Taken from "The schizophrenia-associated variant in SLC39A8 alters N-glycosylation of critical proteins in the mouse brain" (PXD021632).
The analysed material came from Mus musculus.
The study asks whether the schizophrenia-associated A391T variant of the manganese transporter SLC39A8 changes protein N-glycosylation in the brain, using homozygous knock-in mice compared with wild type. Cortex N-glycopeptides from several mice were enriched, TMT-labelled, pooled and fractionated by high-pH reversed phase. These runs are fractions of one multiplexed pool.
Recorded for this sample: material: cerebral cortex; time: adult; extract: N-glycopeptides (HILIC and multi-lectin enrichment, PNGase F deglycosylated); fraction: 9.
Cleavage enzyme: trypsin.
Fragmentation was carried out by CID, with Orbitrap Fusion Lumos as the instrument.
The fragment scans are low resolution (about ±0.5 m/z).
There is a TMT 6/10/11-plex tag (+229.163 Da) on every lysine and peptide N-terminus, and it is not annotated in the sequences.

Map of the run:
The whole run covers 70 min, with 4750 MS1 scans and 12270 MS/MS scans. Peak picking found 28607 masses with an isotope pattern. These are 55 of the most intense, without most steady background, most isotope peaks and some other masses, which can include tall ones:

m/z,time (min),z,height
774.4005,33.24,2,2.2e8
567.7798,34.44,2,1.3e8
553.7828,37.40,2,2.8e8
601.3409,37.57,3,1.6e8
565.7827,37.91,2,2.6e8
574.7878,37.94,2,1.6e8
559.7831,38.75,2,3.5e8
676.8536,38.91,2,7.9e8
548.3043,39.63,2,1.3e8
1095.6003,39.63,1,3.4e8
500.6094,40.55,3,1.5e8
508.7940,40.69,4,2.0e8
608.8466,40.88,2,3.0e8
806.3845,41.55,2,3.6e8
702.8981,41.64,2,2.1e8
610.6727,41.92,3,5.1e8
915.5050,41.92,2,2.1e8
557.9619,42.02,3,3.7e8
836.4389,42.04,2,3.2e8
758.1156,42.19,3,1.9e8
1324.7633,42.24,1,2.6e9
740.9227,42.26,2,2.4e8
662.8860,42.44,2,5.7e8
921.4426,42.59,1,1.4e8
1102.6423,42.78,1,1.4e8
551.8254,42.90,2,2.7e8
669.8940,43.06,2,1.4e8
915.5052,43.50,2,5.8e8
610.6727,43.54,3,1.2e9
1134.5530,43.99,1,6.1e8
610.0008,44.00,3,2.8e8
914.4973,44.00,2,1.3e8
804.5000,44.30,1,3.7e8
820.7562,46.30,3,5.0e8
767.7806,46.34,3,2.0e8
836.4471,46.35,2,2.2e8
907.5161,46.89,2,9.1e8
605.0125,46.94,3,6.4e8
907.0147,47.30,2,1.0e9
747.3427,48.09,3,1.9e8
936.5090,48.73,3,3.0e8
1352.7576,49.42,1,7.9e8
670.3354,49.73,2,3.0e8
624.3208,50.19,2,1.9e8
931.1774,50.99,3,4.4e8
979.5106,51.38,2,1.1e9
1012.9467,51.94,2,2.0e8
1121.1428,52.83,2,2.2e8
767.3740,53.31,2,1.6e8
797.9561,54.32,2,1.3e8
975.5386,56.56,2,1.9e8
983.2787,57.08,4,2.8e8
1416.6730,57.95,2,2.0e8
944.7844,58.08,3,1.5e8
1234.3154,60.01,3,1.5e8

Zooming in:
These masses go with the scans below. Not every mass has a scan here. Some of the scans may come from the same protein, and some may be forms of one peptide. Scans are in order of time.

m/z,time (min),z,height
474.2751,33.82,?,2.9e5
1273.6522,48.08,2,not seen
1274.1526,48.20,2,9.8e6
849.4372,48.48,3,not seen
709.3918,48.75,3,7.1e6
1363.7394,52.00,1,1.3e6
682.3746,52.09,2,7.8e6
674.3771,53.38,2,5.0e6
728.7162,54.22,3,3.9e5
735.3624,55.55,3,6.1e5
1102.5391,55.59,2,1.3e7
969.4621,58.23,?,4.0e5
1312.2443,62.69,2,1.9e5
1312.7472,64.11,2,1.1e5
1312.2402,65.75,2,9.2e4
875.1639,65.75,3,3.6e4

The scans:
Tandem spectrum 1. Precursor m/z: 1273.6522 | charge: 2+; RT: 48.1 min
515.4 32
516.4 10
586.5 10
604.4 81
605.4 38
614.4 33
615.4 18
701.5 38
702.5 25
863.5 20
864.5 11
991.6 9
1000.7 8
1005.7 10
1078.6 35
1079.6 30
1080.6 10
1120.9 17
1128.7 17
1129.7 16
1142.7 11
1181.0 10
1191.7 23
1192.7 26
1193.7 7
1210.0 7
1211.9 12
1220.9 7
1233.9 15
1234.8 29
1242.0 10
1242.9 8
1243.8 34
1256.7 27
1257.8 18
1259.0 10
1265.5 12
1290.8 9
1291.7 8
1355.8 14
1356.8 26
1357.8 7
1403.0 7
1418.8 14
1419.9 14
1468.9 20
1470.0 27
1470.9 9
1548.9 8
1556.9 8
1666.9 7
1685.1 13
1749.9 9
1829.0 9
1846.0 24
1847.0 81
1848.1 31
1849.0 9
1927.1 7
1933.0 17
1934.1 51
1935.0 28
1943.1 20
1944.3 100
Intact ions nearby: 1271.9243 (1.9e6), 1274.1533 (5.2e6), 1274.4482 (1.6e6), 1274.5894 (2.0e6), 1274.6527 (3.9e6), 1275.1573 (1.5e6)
Putative peptide: VWVSPSNEQVLSQGSN[+0.9840]GSVSVR
Estimated confidence: 0.90
Next best: none close
Ions assigned:
515.4 32 b2
516.4 10 b2 M+1
586.5 10 a3
604.4 81 y6
605.4 38 y6 M+1
614.4 33 b3
615.4 18 b3 M+1
701.5 38 b4
702.5 25 ?
863.5 20 y9
864.5 11 y9 M+1
991.6 9 y10
1000.7 8 ?
1005.7 10 ?
1078.6 35 y11
1079.6 30 y11 M+1
1080.6 10 ?
1120.9 17 ?
1128.7 17 b8
1129.7 16 ?
1142.7 11 ?
1181.0 10 ?
1191.7 23 y12
1192.7 26 ?
1193.7 7 ?
1210.0 7 ?
1211.9 12 ?
1220.9 7 ?
1233.9 15 ?
1234.8 29 ?
1242.0 10 ?
1242.9 8 ?
1243.8 34 ?
1256.7 27 b9
1257.8 18 b9 M+1
1259.0 10 ?
1265.5 12 ?
1290.8 9 y13
1291.7 8 y13 M+1
1355.8 14 b10
1356.8 26 ?
1357.8 7 ?
1403.0 7 ?
1418.8 14 y14
1419.9 14 y14 M+1
1468.9 20 b11
1470.0 27 ?
1470.9 9 ?
1548.9 8 ?
1556.9 8 ?
1666.9 7 b13-17
1685.1 13 ?
1749.9 9 ?
1829.0 9 y18-17
1846.0 24 y18
1847.0 81 ?
1848.1 31 ?
1849.0 9 ?
1927.1 7 ?
1933.0 17 y19
1934.1 51 ?
1935.0 28 ?
1943.1 20 b16
1944.3 100 ?

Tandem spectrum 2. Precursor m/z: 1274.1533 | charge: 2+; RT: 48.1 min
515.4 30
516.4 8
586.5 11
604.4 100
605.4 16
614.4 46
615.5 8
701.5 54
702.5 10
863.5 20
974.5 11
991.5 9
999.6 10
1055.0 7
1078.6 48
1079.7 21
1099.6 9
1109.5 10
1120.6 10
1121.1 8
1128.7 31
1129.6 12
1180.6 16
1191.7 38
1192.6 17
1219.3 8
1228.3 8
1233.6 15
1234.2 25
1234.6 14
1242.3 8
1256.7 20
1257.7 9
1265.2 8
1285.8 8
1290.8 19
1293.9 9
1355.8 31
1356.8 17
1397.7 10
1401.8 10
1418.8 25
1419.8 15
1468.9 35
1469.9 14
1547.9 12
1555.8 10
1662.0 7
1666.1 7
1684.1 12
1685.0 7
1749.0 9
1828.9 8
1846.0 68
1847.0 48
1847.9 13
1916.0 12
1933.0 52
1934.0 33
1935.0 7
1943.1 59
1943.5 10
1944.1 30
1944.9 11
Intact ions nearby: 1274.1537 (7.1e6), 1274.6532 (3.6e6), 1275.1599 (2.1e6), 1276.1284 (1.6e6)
Putative peptide: VWVSPSNEQVLSQGSN[+0.9840]GSVSVR at M+1
Estimated confidence: 0.90
Next best: none close
Ions assigned:
515.4 30 b2
516.4 8 b2 M+1
586.5 11 a3
604.4 100 y6
605.4 16 y6 M+1
614.4 46 b3
615.5 8 b3 M+1
701.5 54 b4
702.5 10 b4 M+1
863.5 20 y9
974.5 11 y10-17
991.5 9 y10
999.6 10 b7
1055.0 7 ?
1078.6 48 y11
1079.7 21 y11 M+1
1099.6 9 ?
1109.5 10 y21^2
1120.6 10 ?
1121.1 8 ?
1128.7 31 b8
1129.6 12 b8 M+1
1180.6 16 ?
1191.7 38 y12
1192.6 17 y12 M+1
1219.3 8 ?
1228.3 8 ?
1233.6 15 ?
1234.2 25 ?
1234.6 14 ?
1242.3 8 ?
1256.7 20 b9
1257.7 9 b9 M+1
1265.2 8 ?
1285.8 8 ?
1290.8 19 y13
1293.9 9 ?
1355.8 31 b10
1356.8 17 b10 M+1
1397.7 10 ?
1401.8 10 y14-17
1418.8 25 y14
1419.8 15 y14 M+1
1468.9 35 b11
1469.9 14 b11 M+1
1547.9 12 y15
1555.8 10 b12
1662.0 7 y16
1666.1 7 b13-18
1684.1 12 ?
1685.0 7 ?
1749.0 9 y17
1828.9 8 y18-17
1846.0 68 y18
1847.0 48 y18 M+1
1847.9 13 ?
1916.0 12 y19-17
1933.0 52 y19
1934.0 33 y19 M+1
1935.0 7 ?
1943.1 59 b16
1943.5 10 ?
1944.1 30 ?
1944.9 11 ?

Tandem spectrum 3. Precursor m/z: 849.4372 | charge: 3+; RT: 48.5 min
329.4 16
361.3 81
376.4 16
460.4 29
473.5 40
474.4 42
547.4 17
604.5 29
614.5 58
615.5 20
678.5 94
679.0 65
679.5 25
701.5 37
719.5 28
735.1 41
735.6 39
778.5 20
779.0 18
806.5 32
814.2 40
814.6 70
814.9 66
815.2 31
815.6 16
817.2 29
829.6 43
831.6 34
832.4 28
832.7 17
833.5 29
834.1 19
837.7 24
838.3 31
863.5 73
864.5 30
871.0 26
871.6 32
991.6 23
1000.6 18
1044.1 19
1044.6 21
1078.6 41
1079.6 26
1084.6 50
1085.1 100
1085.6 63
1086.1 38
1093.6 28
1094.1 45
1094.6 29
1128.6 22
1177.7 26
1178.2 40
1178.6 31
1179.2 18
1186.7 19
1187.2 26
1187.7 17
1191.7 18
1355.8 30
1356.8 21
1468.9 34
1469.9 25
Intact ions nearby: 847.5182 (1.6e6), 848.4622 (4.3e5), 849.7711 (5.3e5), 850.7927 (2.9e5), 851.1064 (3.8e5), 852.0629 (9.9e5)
The same neutral mass as scan 1, at another charge and at about the same time. Shared peaks include scan 1's b8, b10, b11, y6, y9, y10, y11 and y12.
Putative peptide: VWVSPSNEQVLSQGSN[+0.9840]GSVSVR
Estimated confidence: 0.95
Next best: none close
Ions assigned:
329.4 16 b1
361.3 81 y3
376.4 16 ?
460.4 29 y4
473.5 40 ?
474.4 42 ?
547.4 17 y5
604.5 29 y6
614.5 58 b3
615.5 20 b3 M+1
678.5 94 ?
679.0 65 ?
679.5 25 ?
701.5 37 b4
719.5 28 y7
735.1 41 b11^2
735.6 39 ?
778.5 20 b12^2
779.0 18 ?
806.5 32 y8
814.2 40 ?
814.6 70 ?
814.9 66 ?
815.2 31 ?
815.6 16 ?
817.2 29 ?
829.6 43 ?
831.6 34 y16^2
832.4 28 ?
832.7 17 ?
833.5 29 b13-18^2
834.1 19 ?
837.7 24 ?
838.3 31 ?
863.5 73 y9
864.5 30 y9 M+1
871.0 26 b14^2
871.6 32 ?
991.6 23 y10
1000.6 18 b17^2
1044.1 19 b18^2
1044.6 21 ?
1078.6 41 y11
1079.6 26 y11 M+1
1084.6 50 b19-18^2
1085.1 100 ?
1085.6 63 ?
1086.1 38 ?
1093.6 28 b19^2
1094.1 45 ?
1094.6 29 ?
1128.6 22 b8
1177.7 26 b21-18^2
1178.2 40 ?
1178.6 31 ?
1179.2 18 ?
1186.7 19 b21^2
1187.2 26 ?
1187.7 17 ?
1191.7 18 y12
1355.8 30 b10
1356.8 21 b10 M+1
1468.9 34 b11
1469.9 25 b11 M+1

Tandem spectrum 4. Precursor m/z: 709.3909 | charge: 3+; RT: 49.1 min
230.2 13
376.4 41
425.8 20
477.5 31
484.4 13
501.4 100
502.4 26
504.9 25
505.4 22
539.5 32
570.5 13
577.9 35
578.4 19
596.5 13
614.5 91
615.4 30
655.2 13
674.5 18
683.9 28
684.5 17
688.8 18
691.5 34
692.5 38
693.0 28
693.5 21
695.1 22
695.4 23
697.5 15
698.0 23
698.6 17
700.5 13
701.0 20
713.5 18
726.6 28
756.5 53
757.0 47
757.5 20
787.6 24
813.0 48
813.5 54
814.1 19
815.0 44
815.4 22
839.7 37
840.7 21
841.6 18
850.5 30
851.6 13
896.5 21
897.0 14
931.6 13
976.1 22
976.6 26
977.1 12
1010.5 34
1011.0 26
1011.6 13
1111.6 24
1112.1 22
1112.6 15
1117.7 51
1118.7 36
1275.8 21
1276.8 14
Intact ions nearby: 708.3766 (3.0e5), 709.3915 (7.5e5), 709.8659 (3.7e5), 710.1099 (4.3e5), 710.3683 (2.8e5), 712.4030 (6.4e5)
Putative peptide: LVQVGIYN[+0.9840]GTHVIPNDR at M+1
Estimated confidence: 0.90
Next best: none close
Ions assigned:
230.2 13 ?
376.4 41 ?
425.8 20 y7^2
477.5 31 ?
484.4 13 y4-17
501.4 100 y4
502.4 26 y4 M+1
504.9 25 y9^2
505.4 22 ?
539.5 32 ?
570.5 13 b3
577.9 35 ?
578.4 19 ?
596.5 13 ?
614.5 91 y5
615.4 30 y5 M+1
655.2 13 ?
674.5 18 ?
683.9 28 ?
684.5 17 ?
688.8 18 ?
691.5 34 ?
692.5 38 ?
693.0 28 ?
693.5 21 ?
695.1 22 ?
695.4 23 y6-18
697.5 15 ?
698.0 23 b11-18^2
698.6 17 ?
700.5 13 y12^2
701.0 20 ?
713.5 18 y6
726.6 28 b5
756.5 53 b12^2
757.0 47 ?
757.5 20 ?
787.6 24 ?
813.0 48 b13^2
813.5 54 ?
814.1 19 ?
815.0 44 ?
815.4 22 ?
839.7 37 b6
840.7 21 b6 M+1
841.6 18 ?
850.5 30 y7
851.6 13 y7 M+1
896.5 21 ?
897.0 14 ?
931.6 13 ?
976.1 22 b16^2
976.6 26 ?
977.1 12 ?
1010.5 34 ?
1011.0 26 ?
1011.6 13 ?
1111.6 24 ?
1112.1 22 ?
1112.6 15 ?
1117.7 51 b8
1118.7 36 b8 M+1
1275.8 21 b10
1276.8 14 b10 M+1

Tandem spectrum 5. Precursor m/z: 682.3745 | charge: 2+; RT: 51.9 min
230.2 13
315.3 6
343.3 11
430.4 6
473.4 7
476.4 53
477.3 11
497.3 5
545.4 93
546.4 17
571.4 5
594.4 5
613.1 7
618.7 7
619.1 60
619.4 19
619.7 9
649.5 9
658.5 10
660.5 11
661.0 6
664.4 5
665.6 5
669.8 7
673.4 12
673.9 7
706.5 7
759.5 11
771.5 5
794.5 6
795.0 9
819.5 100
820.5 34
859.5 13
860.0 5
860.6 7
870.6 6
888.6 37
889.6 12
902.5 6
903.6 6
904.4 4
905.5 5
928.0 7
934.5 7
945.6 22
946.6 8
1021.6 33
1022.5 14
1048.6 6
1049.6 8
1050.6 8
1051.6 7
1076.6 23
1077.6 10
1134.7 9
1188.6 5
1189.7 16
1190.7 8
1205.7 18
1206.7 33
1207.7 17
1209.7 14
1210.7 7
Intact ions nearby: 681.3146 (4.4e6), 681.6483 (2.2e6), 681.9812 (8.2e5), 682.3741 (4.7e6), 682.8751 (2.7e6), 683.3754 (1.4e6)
Putative peptide: LSN[+0.9840]LTEGMLR
Estimated confidence: 0.99
Next best: none close
Ions assigned:
230.2 13 ?
315.3 6 a1
343.3 11 b1
430.4 6 b2
473.4 7 ?
476.4 53 y4
477.3 11 y4 M+1
497.3 5 ?
545.4 93 b3
546.4 17 b3 M+1
571.4 5 ?
594.4 5 ?
613.1 7 ?
618.7 7 ?
619.1 60 ?
619.4 19 ?
619.7 9 ?
649.5 9 ?
658.5 10 b4
660.5 11 ?
661.0 6 ?
664.4 5 ?
665.6 5 ?
669.8 7 ?
673.4 12 prec-18^2
673.9 7 ?
706.5 7 y6
759.5 11 b5
771.5 5 ?
794.5 6 ?
795.0 9 ?
819.5 100 y7
820.5 34 y7 M+1
859.5 13 ?
860.0 5 ?
860.6 7 ?
870.6 6 b6-18
888.6 37 b6
889.6 12 b6 M+1
902.5 6 ?
903.6 6 ?
904.4 4 ?
905.5 5 ?
928.0 7 ?
934.5 7 y8
945.6 22 b7
946.6 8 b7 M+1
1021.6 33 y9
1022.5 14 y9 M+1
1048.6 6 ?
1049.6 8 ?
1050.6 8 ?
1051.6 7 ?
1076.6 23 b8
1077.6 10 b8 M+1
1134.7 9 ?
1188.6 5 ?
1189.7 16 b9
1190.7 8 b9 M+1
1205.7 18 ?
1206.7 33 ?
1207.7 17 ?
1209.7 14 ?
1210.7 7 ?

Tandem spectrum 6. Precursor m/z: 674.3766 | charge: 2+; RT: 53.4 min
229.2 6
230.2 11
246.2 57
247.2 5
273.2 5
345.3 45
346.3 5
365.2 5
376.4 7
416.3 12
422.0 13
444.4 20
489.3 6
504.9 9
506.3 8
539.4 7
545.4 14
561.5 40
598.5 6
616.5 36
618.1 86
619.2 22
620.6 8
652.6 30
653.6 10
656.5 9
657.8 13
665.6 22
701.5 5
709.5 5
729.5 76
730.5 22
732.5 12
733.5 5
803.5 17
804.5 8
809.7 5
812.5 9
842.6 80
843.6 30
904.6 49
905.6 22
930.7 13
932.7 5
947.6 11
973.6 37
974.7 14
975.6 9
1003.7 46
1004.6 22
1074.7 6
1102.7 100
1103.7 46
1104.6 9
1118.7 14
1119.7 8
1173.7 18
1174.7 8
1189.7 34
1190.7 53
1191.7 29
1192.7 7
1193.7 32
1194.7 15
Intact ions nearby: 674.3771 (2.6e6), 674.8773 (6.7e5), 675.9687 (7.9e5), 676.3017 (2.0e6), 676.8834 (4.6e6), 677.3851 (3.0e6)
Putative peptide: N[+0.9840]VTALLMEAR
Estimated confidence: 0.99
Next best: none close
Ions assigned:
229.2 6 y2-17
230.2 11 ?
246.2 57 y2
247.2 5 ?
273.2 5 ?
345.3 45 b1
346.3 5 ?
365.2 5 ?
376.4 7 ?
416.3 12 a2
422.0 13 ?
444.4 20 b2
489.3 6 y4-17
504.9 9 ?
506.3 8 y4
539.4 7 ?
545.4 14 b3
561.5 40 ?
598.5 6 b4-18
616.5 36 b4
618.1 86 ?
619.2 22 ?
620.6 8 ?
652.6 30 ?
653.6 10 ?
656.5 9 ?
657.8 13 ?
665.6 22 prec-18^2
701.5 5 a5
709.5 5 ?
729.5 76 b5
730.5 22 b5 M+1
732.5 12 y6
733.5 5 y6 M+1
803.5 17 y7
804.5 8 y7 M+1
809.7 5 ?
812.5 9 ?
842.6 80 b6
843.6 30 b6 M+1
904.6 49 y8
905.6 22 y8 M+1
930.7 13 ?
932.7 5 ?
947.6 11 ?
973.6 37 b7
974.7 14 b7 M+1
975.6 9 ?
1003.7 46 y9
1004.6 22 y9 M+1
1074.7 6 a8
1102.7 100 b8
1103.7 46 b8 M+1
1104.6 9 ?
1118.7 14 ?
1119.7 8 ?
1173.7 18 b9
1174.7 8 b9 M+1
1189.7 34 ?
1190.7 53 ?
1191.7 29 ?
1192.7 7 ?
1193.7 32 ?
1194.7 15 ?

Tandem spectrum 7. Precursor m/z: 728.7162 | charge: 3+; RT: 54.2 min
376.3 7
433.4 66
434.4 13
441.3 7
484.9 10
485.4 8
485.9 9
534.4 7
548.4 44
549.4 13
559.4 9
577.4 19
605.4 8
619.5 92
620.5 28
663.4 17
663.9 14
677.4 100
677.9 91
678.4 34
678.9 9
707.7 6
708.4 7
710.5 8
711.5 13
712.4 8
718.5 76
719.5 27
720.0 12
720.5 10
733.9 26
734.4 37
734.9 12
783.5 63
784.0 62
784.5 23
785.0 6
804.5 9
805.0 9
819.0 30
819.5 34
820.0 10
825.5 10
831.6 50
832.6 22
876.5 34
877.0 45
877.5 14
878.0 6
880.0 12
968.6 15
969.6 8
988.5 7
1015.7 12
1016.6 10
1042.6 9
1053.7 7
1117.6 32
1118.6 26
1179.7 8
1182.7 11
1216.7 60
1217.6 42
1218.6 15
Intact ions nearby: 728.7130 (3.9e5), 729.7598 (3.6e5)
Putative peptide: TMN[+0.9840]FTYEVHLVADGK
Estimated confidence: 0.95
Next best: none close
Ions assigned:
376.3 7 y1
433.4 66 y2
434.4 13 ?
441.3 7 ?
484.9 10 y7^2
485.4 8 ?
485.9 9 ?
534.4 7 y8^2
548.4 44 y3
549.4 13 ?
559.4 9 b3-18 or b7^2
577.4 19 b3
605.4 8 ?
619.5 92 y4
620.5 28 y4 M+1
663.4 17 ?
663.9 14 ?
677.4 100 b9^2
677.9 91 ?
678.4 34 ?
678.9 9 ?
707.7 6 ?
708.4 7 ?
710.5 8 ?
711.5 13 ?
712.4 8 ?
718.5 76 y5
719.5 27 y5 M+1
720.0 12 ?
720.5 10 ?
733.9 26 b10^2
734.4 37 ?
734.9 12 ?
783.5 63 b11^2
784.0 62 ?
784.5 23 ?
785.0 6 ?
804.5 9 y12^2
805.0 9 ?
819.0 30 b12^2
819.5 34 ?
820.0 10 ?
825.5 10 b5
831.6 50 y6
832.6 22 y6 M+1
876.5 34 b13^2
877.0 45 ?
877.5 14 ?
878.0 6 ?
880.0 12 ?
968.6 15 y7
969.6 8 y7 M+1
988.5 7 b6
1015.7 12 ?
1016.6 10 ?
1042.6 9 ?
1053.7 7 ?
1117.6 32 b7
1118.6 26 b7 M+1
1179.7 8 y9-17
1182.7 11 ?
1216.7 60 b8
1217.6 42 b8 M+1
1218.6 15 ?

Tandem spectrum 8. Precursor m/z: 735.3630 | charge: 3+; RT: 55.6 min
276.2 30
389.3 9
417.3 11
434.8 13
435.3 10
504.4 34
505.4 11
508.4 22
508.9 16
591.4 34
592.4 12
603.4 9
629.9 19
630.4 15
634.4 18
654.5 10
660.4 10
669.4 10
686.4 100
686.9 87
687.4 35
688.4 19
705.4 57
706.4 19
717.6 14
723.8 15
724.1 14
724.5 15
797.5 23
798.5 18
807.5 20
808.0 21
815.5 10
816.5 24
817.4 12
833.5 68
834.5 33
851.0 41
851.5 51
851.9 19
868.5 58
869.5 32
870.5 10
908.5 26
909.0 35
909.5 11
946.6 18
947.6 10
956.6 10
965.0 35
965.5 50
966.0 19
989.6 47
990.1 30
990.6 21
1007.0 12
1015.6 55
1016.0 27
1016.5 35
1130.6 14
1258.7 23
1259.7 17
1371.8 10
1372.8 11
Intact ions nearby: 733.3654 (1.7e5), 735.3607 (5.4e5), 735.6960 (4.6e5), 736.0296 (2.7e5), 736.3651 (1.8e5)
Putative peptide: AGFEYAFDQLQNSN[+0.9840]ITR
Estimated confidence: 0.98
Next best: none close
Ions assigned:
276.2 30 y2
389.3 9 y3
417.3 11 y7^2
434.8 13 ?
435.3 10 ?
504.4 34 y4
505.4 11 ?
508.4 22 ?
508.9 16 ?
591.4 34 y5
592.4 12 y5 M+1
603.4 9 ?
629.9 19 b9^2
630.4 15 ?
634.4 18 b4
654.5 10 ?
660.4 10 ?
669.4 10 ?
686.4 100 b10^2
686.9 87 ?
687.4 35 ?
688.4 19 ?
705.4 57 y6
706.4 19 y6 M+1
717.6 14 ?
723.8 15 ?
724.1 14 ?
724.5 15 ?
797.5 23 b5
798.5 18 ?
807.5 20 b12^2
808.0 21 ?
815.5 10 y7-18
816.5 24 y7-17
817.4 12 y7-17 M+1
833.5 68 y7
834.5 33 y7 M+1
851.0 41 ?
851.5 51 ?
851.9 19 ?
868.5 58 b6
869.5 32 b6 M+1
870.5 10 ?
908.5 26 b14^2
909.0 35 ?
909.5 11 ?
946.6 18 y8
947.6 10 y8 M+1
956.6 10 ?
965.0 35 b15^2
965.5 50 ?
966.0 19 ?
989.6 47 ?
990.1 30 ?
990.6 21 ?
1007.0 12 ?
1015.6 55 b7 or b16^2
1016.0 27 ?
1016.5 35 ?
1130.6 14 b8
1258.7 23 b9
1259.7 17 b9 M+1
1371.8 10 b10
1372.8 11 b10 M+1

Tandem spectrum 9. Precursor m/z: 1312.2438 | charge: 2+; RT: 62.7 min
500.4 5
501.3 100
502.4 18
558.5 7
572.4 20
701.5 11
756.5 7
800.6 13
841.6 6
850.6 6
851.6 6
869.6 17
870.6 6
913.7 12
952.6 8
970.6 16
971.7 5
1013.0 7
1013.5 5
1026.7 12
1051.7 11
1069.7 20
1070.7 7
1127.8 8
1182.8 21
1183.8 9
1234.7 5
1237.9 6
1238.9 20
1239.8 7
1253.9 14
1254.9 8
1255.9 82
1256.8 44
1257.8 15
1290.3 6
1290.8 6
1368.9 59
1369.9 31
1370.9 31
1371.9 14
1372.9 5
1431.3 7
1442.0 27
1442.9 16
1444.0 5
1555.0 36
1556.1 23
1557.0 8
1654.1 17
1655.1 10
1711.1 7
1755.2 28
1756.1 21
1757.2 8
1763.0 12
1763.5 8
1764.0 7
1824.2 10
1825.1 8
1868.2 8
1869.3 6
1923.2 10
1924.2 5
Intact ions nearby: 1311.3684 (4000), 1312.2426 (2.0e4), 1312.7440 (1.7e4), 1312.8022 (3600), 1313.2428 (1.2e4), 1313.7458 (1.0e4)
Putative peptide: GVDGPTLTVLAN[+0.9840]QTLLVEGQVIR
Estimated confidence: 0.99
Next best: none close
Ions assigned:
500.4 5 ?
501.3 100 b3
502.4 18 b3 M+1
558.5 7 b4
572.4 20 y5
701.5 11 y6
756.5 7 b6
800.6 13 y7
841.6 6 a7
850.6 6 ?
851.6 6 b7-18
869.6 17 b7
870.6 6 b7 M+1
913.7 12 y8
952.6 8 b8-18
970.6 16 b8
971.7 5 b8 M+1
1013.0 7 ?
1013.5 5 ?
1026.7 12 y9
1051.7 11 b9-18
1069.7 20 b9
1070.7 7 b9 M+1
1127.8 8 y10
1182.8 21 b10
1183.8 9 b10 M+1
1234.7 5 ?
1237.9 6 y11-18
1238.9 20 y11-17
1239.8 7 y11-17 M+1
1253.9 14 b11
1254.9 8 b11 M+1
1255.9 82 y11
1256.8 44 y11 M+1
1257.8 15 ?
1290.3 6 ?
1290.8 6 ?
1368.9 59 b12
1369.9 31 b12 M+1
1370.9 31 y12
1371.9 14 y12 M+1
1372.9 5 ?
1431.3 7 ?
1442.0 27 y13
1442.9 16 y13 M+1
1444.0 5 ?
1555.0 36 y14
1556.1 23 y14 M+1
1557.0 8 ?
1654.1 17 y15
1655.1 10 y15 M+1
1711.1 7 b15
1755.2 28 y16
1756.1 21 y16 M+1
1757.2 8 ?
1763.0 12 ?
1763.5 8 ?
1764.0 7 ?
1824.2 10 b16
1825.1 8 b16 M+1
1868.2 8 y17
1869.3 6 y17 M+1
1923.2 10 b17
1924.2 5 b17 M+1

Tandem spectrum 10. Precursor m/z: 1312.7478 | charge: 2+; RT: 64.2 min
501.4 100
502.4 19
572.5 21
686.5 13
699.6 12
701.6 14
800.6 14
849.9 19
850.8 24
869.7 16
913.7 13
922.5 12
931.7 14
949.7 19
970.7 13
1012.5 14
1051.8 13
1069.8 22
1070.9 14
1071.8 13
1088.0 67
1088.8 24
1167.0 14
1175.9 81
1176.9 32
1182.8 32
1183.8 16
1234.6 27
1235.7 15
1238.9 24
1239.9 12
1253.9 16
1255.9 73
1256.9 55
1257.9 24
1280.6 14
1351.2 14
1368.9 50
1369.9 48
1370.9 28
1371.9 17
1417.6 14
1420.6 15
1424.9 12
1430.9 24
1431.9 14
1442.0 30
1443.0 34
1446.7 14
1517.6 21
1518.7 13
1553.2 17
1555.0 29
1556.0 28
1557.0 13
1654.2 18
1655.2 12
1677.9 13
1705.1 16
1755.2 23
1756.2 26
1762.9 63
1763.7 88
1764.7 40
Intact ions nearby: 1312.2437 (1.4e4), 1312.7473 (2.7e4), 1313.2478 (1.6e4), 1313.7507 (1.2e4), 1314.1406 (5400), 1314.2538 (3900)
Putative peptide: GVDGPTLTVLAN[+0.9840]QTLLVEGQVIR at M+1
Estimated confidence: 0.90
Next best: none close
Ions assigned:
501.4 100 b3
502.4 19 b3 M+1
572.5 21 y5
686.5 13 ?
699.6 12 ?
701.6 14 y6
800.6 14 y7
849.9 19 ?
850.8 24 ?
869.7 16 b7
913.7 13 y8
922.5 12 ?
931.7 14 ?
949.7 19 ?
970.7 13 b8
1012.5 14 ?
1051.8 13 b9-18
1069.8 22 b9
1070.9 14 b9 M+1
1071.8 13 ?
1088.0 67 ?
1088.8 24 ?
1167.0 14 ?
1175.9 81 ?
1176.9 32 ?
1182.8 32 b10
1183.8 16 b10 M+1
1234.6 27 ?
1235.7 15 ?
1238.9 24 y11-17
1239.9 12 y11-17 M+1
1253.9 16 b11
1255.9 73 y11
1256.9 55 y11 M+1
1257.9 24 ?
1280.6 14 ?
1351.2 14 ?
1368.9 50 b12
1369.9 48 b12 M+1
1370.9 28 y12
1371.9 17 y12 M+1
1417.6 14 ?
1420.6 15 ?
1424.9 12 y13-17
1430.9 24 ?
1431.9 14 ?
1442.0 30 y13
1443.0 34 ?
1446.7 14 ?
1517.6 21 ?
1518.7 13 ?
1553.2 17 ?
1555.0 29 y14
1556.0 28 y14 M+1
1557.0 13 ?
1654.2 18 y15
1655.2 12 y15 M+1
1677.9 13 ?
1705.1 16 ?
1755.2 23 y16
1756.2 26 y16 M+1
1762.9 63 ?
1763.7 88 ?
1764.7 40 ?

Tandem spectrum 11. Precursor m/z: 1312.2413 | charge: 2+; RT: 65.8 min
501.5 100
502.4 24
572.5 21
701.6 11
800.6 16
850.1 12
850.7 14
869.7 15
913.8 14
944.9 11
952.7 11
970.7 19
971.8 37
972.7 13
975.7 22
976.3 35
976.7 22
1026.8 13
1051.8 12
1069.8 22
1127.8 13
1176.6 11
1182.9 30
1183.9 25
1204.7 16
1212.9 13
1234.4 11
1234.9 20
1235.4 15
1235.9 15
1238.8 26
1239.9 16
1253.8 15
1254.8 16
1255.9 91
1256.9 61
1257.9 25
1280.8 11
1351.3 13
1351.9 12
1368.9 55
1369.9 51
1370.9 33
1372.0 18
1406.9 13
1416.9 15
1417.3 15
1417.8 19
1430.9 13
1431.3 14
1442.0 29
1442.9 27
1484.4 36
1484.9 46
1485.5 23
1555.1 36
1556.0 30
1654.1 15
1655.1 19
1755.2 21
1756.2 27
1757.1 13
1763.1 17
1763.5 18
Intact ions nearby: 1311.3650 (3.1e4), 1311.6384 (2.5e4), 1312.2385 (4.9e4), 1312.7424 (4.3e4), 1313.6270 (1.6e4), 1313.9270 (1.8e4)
The same precursor as scan 9, but 3 min later. The peaks in common include that scan's y9, y10, y11, y12, y13, y14, y15 and y16.
Putative peptide: GVDGPTLTVLAN[+0.9840]QTLLVEGQVIR
Estimated confidence: 0.98
Next best: none close
Ions assigned:
501.5 100 b3
502.4 24 b3 M+1
572.5 21 y5
701.6 11 y6
800.6 16 y7
850.1 12 ?
850.7 14 ?
869.7 15 b7
913.8 14 y8
944.9 11 ?
952.7 11 b8-18
970.7 19 b8
971.8 37 ?
972.7 13 ?
975.7 22 ?
976.3 35 y18-18^2
976.7 22 ?
1026.8 13 y9
1051.8 12 b9-18
1069.8 22 b9
1127.8 13 y10
1176.6 11 ?
1182.9 30 b10
1183.9 25 b10 M+1
1204.7 16 ?
1212.9 13 ?
1234.4 11 ?
1234.9 20 ?
1235.4 15 ?
1235.9 15 ?
1238.8 26 y11-17
1239.9 16 y11-17 M+1
1253.8 15 b11
1254.8 16 ?
1255.9 91 y11
1256.9 61 y11 M+1
1257.9 25 ?
1280.8 11 ?
1351.3 13 ?
1351.9 12 b12-17
1368.9 55 b12
1369.9 51 b12 M+1
1370.9 33 y12
1372.0 18 y12 M+1
1406.9 13 ?
1416.9 15 ?
1417.3 15 ?
1417.8 19 ?
1430.9 13 ?
1431.3 14 ?
1442.0 29 y13
1442.9 27 y13 M+1
1484.4 36 ?
1484.9 46 ?
1485.5 23 ?
1555.1 36 y14
1556.0 30 y14 M+1
1654.1 15 y15
1655.1 19 y15 M+1
1755.2 21 y16
1756.2 27 y16 M+1
1757.1 13 ?
1763.1 17 ?
1763.5 18 ?

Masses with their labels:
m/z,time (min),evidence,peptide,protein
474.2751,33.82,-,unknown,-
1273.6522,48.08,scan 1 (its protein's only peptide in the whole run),VWVSPSNEQVLSQGSN[+0.9840]GSVSVR,Amigo1 (rests on one peptide)
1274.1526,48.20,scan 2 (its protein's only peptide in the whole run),VWVSPSNEQVLSQGSN[+0.9840]GSVSVR at M+1,Amigo1 (rests on one peptide)
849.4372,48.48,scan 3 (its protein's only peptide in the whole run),VWVSPSNEQVLSQGSN[+0.9840]GSVSVR,Amigo1 (rests on one peptide)
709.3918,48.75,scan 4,LVQVGIYN[+0.9840]GTHVIPNDR at M+1,Grin1
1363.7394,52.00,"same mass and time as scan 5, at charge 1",LSN[+0.9840]LTEGMLR,Elfn2
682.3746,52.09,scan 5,LSN[+0.9840]LTEGMLR,Elfn2
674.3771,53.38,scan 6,N[+0.9840]VTALLMEAR,Grin1
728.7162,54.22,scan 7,TMN[+0.9840]FTYEVHLVADGK,Grin1
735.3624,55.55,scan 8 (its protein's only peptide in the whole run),AGFEYAFDQLQNSN[+0.9840]ITR,Cacna2d2 (rests on one peptide)
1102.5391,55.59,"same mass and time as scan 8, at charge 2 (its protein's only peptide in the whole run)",AGFEYAFDQLQNSN[+0.9840]ITR,Cacna2d2 (rests on one peptide)
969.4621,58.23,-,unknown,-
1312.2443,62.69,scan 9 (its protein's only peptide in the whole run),GVDGPTLTVLAN[+0.9840]QTLLVEGQVIR,Sez6l (rests on one peptide)
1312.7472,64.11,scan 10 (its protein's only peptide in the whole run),GVDGPTLTVLAN[+0.9840]QTLLVEGQVIR at M+1,Sez6l (rests on one peptide)
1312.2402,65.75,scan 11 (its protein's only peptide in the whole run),GVDGPTLTVLAN[+0.9840]QTLLVEGQVIR,Sez6l (rests on one peptide)
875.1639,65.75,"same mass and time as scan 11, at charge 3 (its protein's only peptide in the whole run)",GVDGPTLTVLAN[+0.9840]QTLLVEGQVIR,Sez6l (rests on one peptide)

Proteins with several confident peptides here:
- Scans 4, 6 and 7: 3 peptides of Glutamate receptor ionotropic, NMDA 1 (Grin1, P35438). These scans cover residues 203-212, 361-377 and 469-483 of its 938 residues.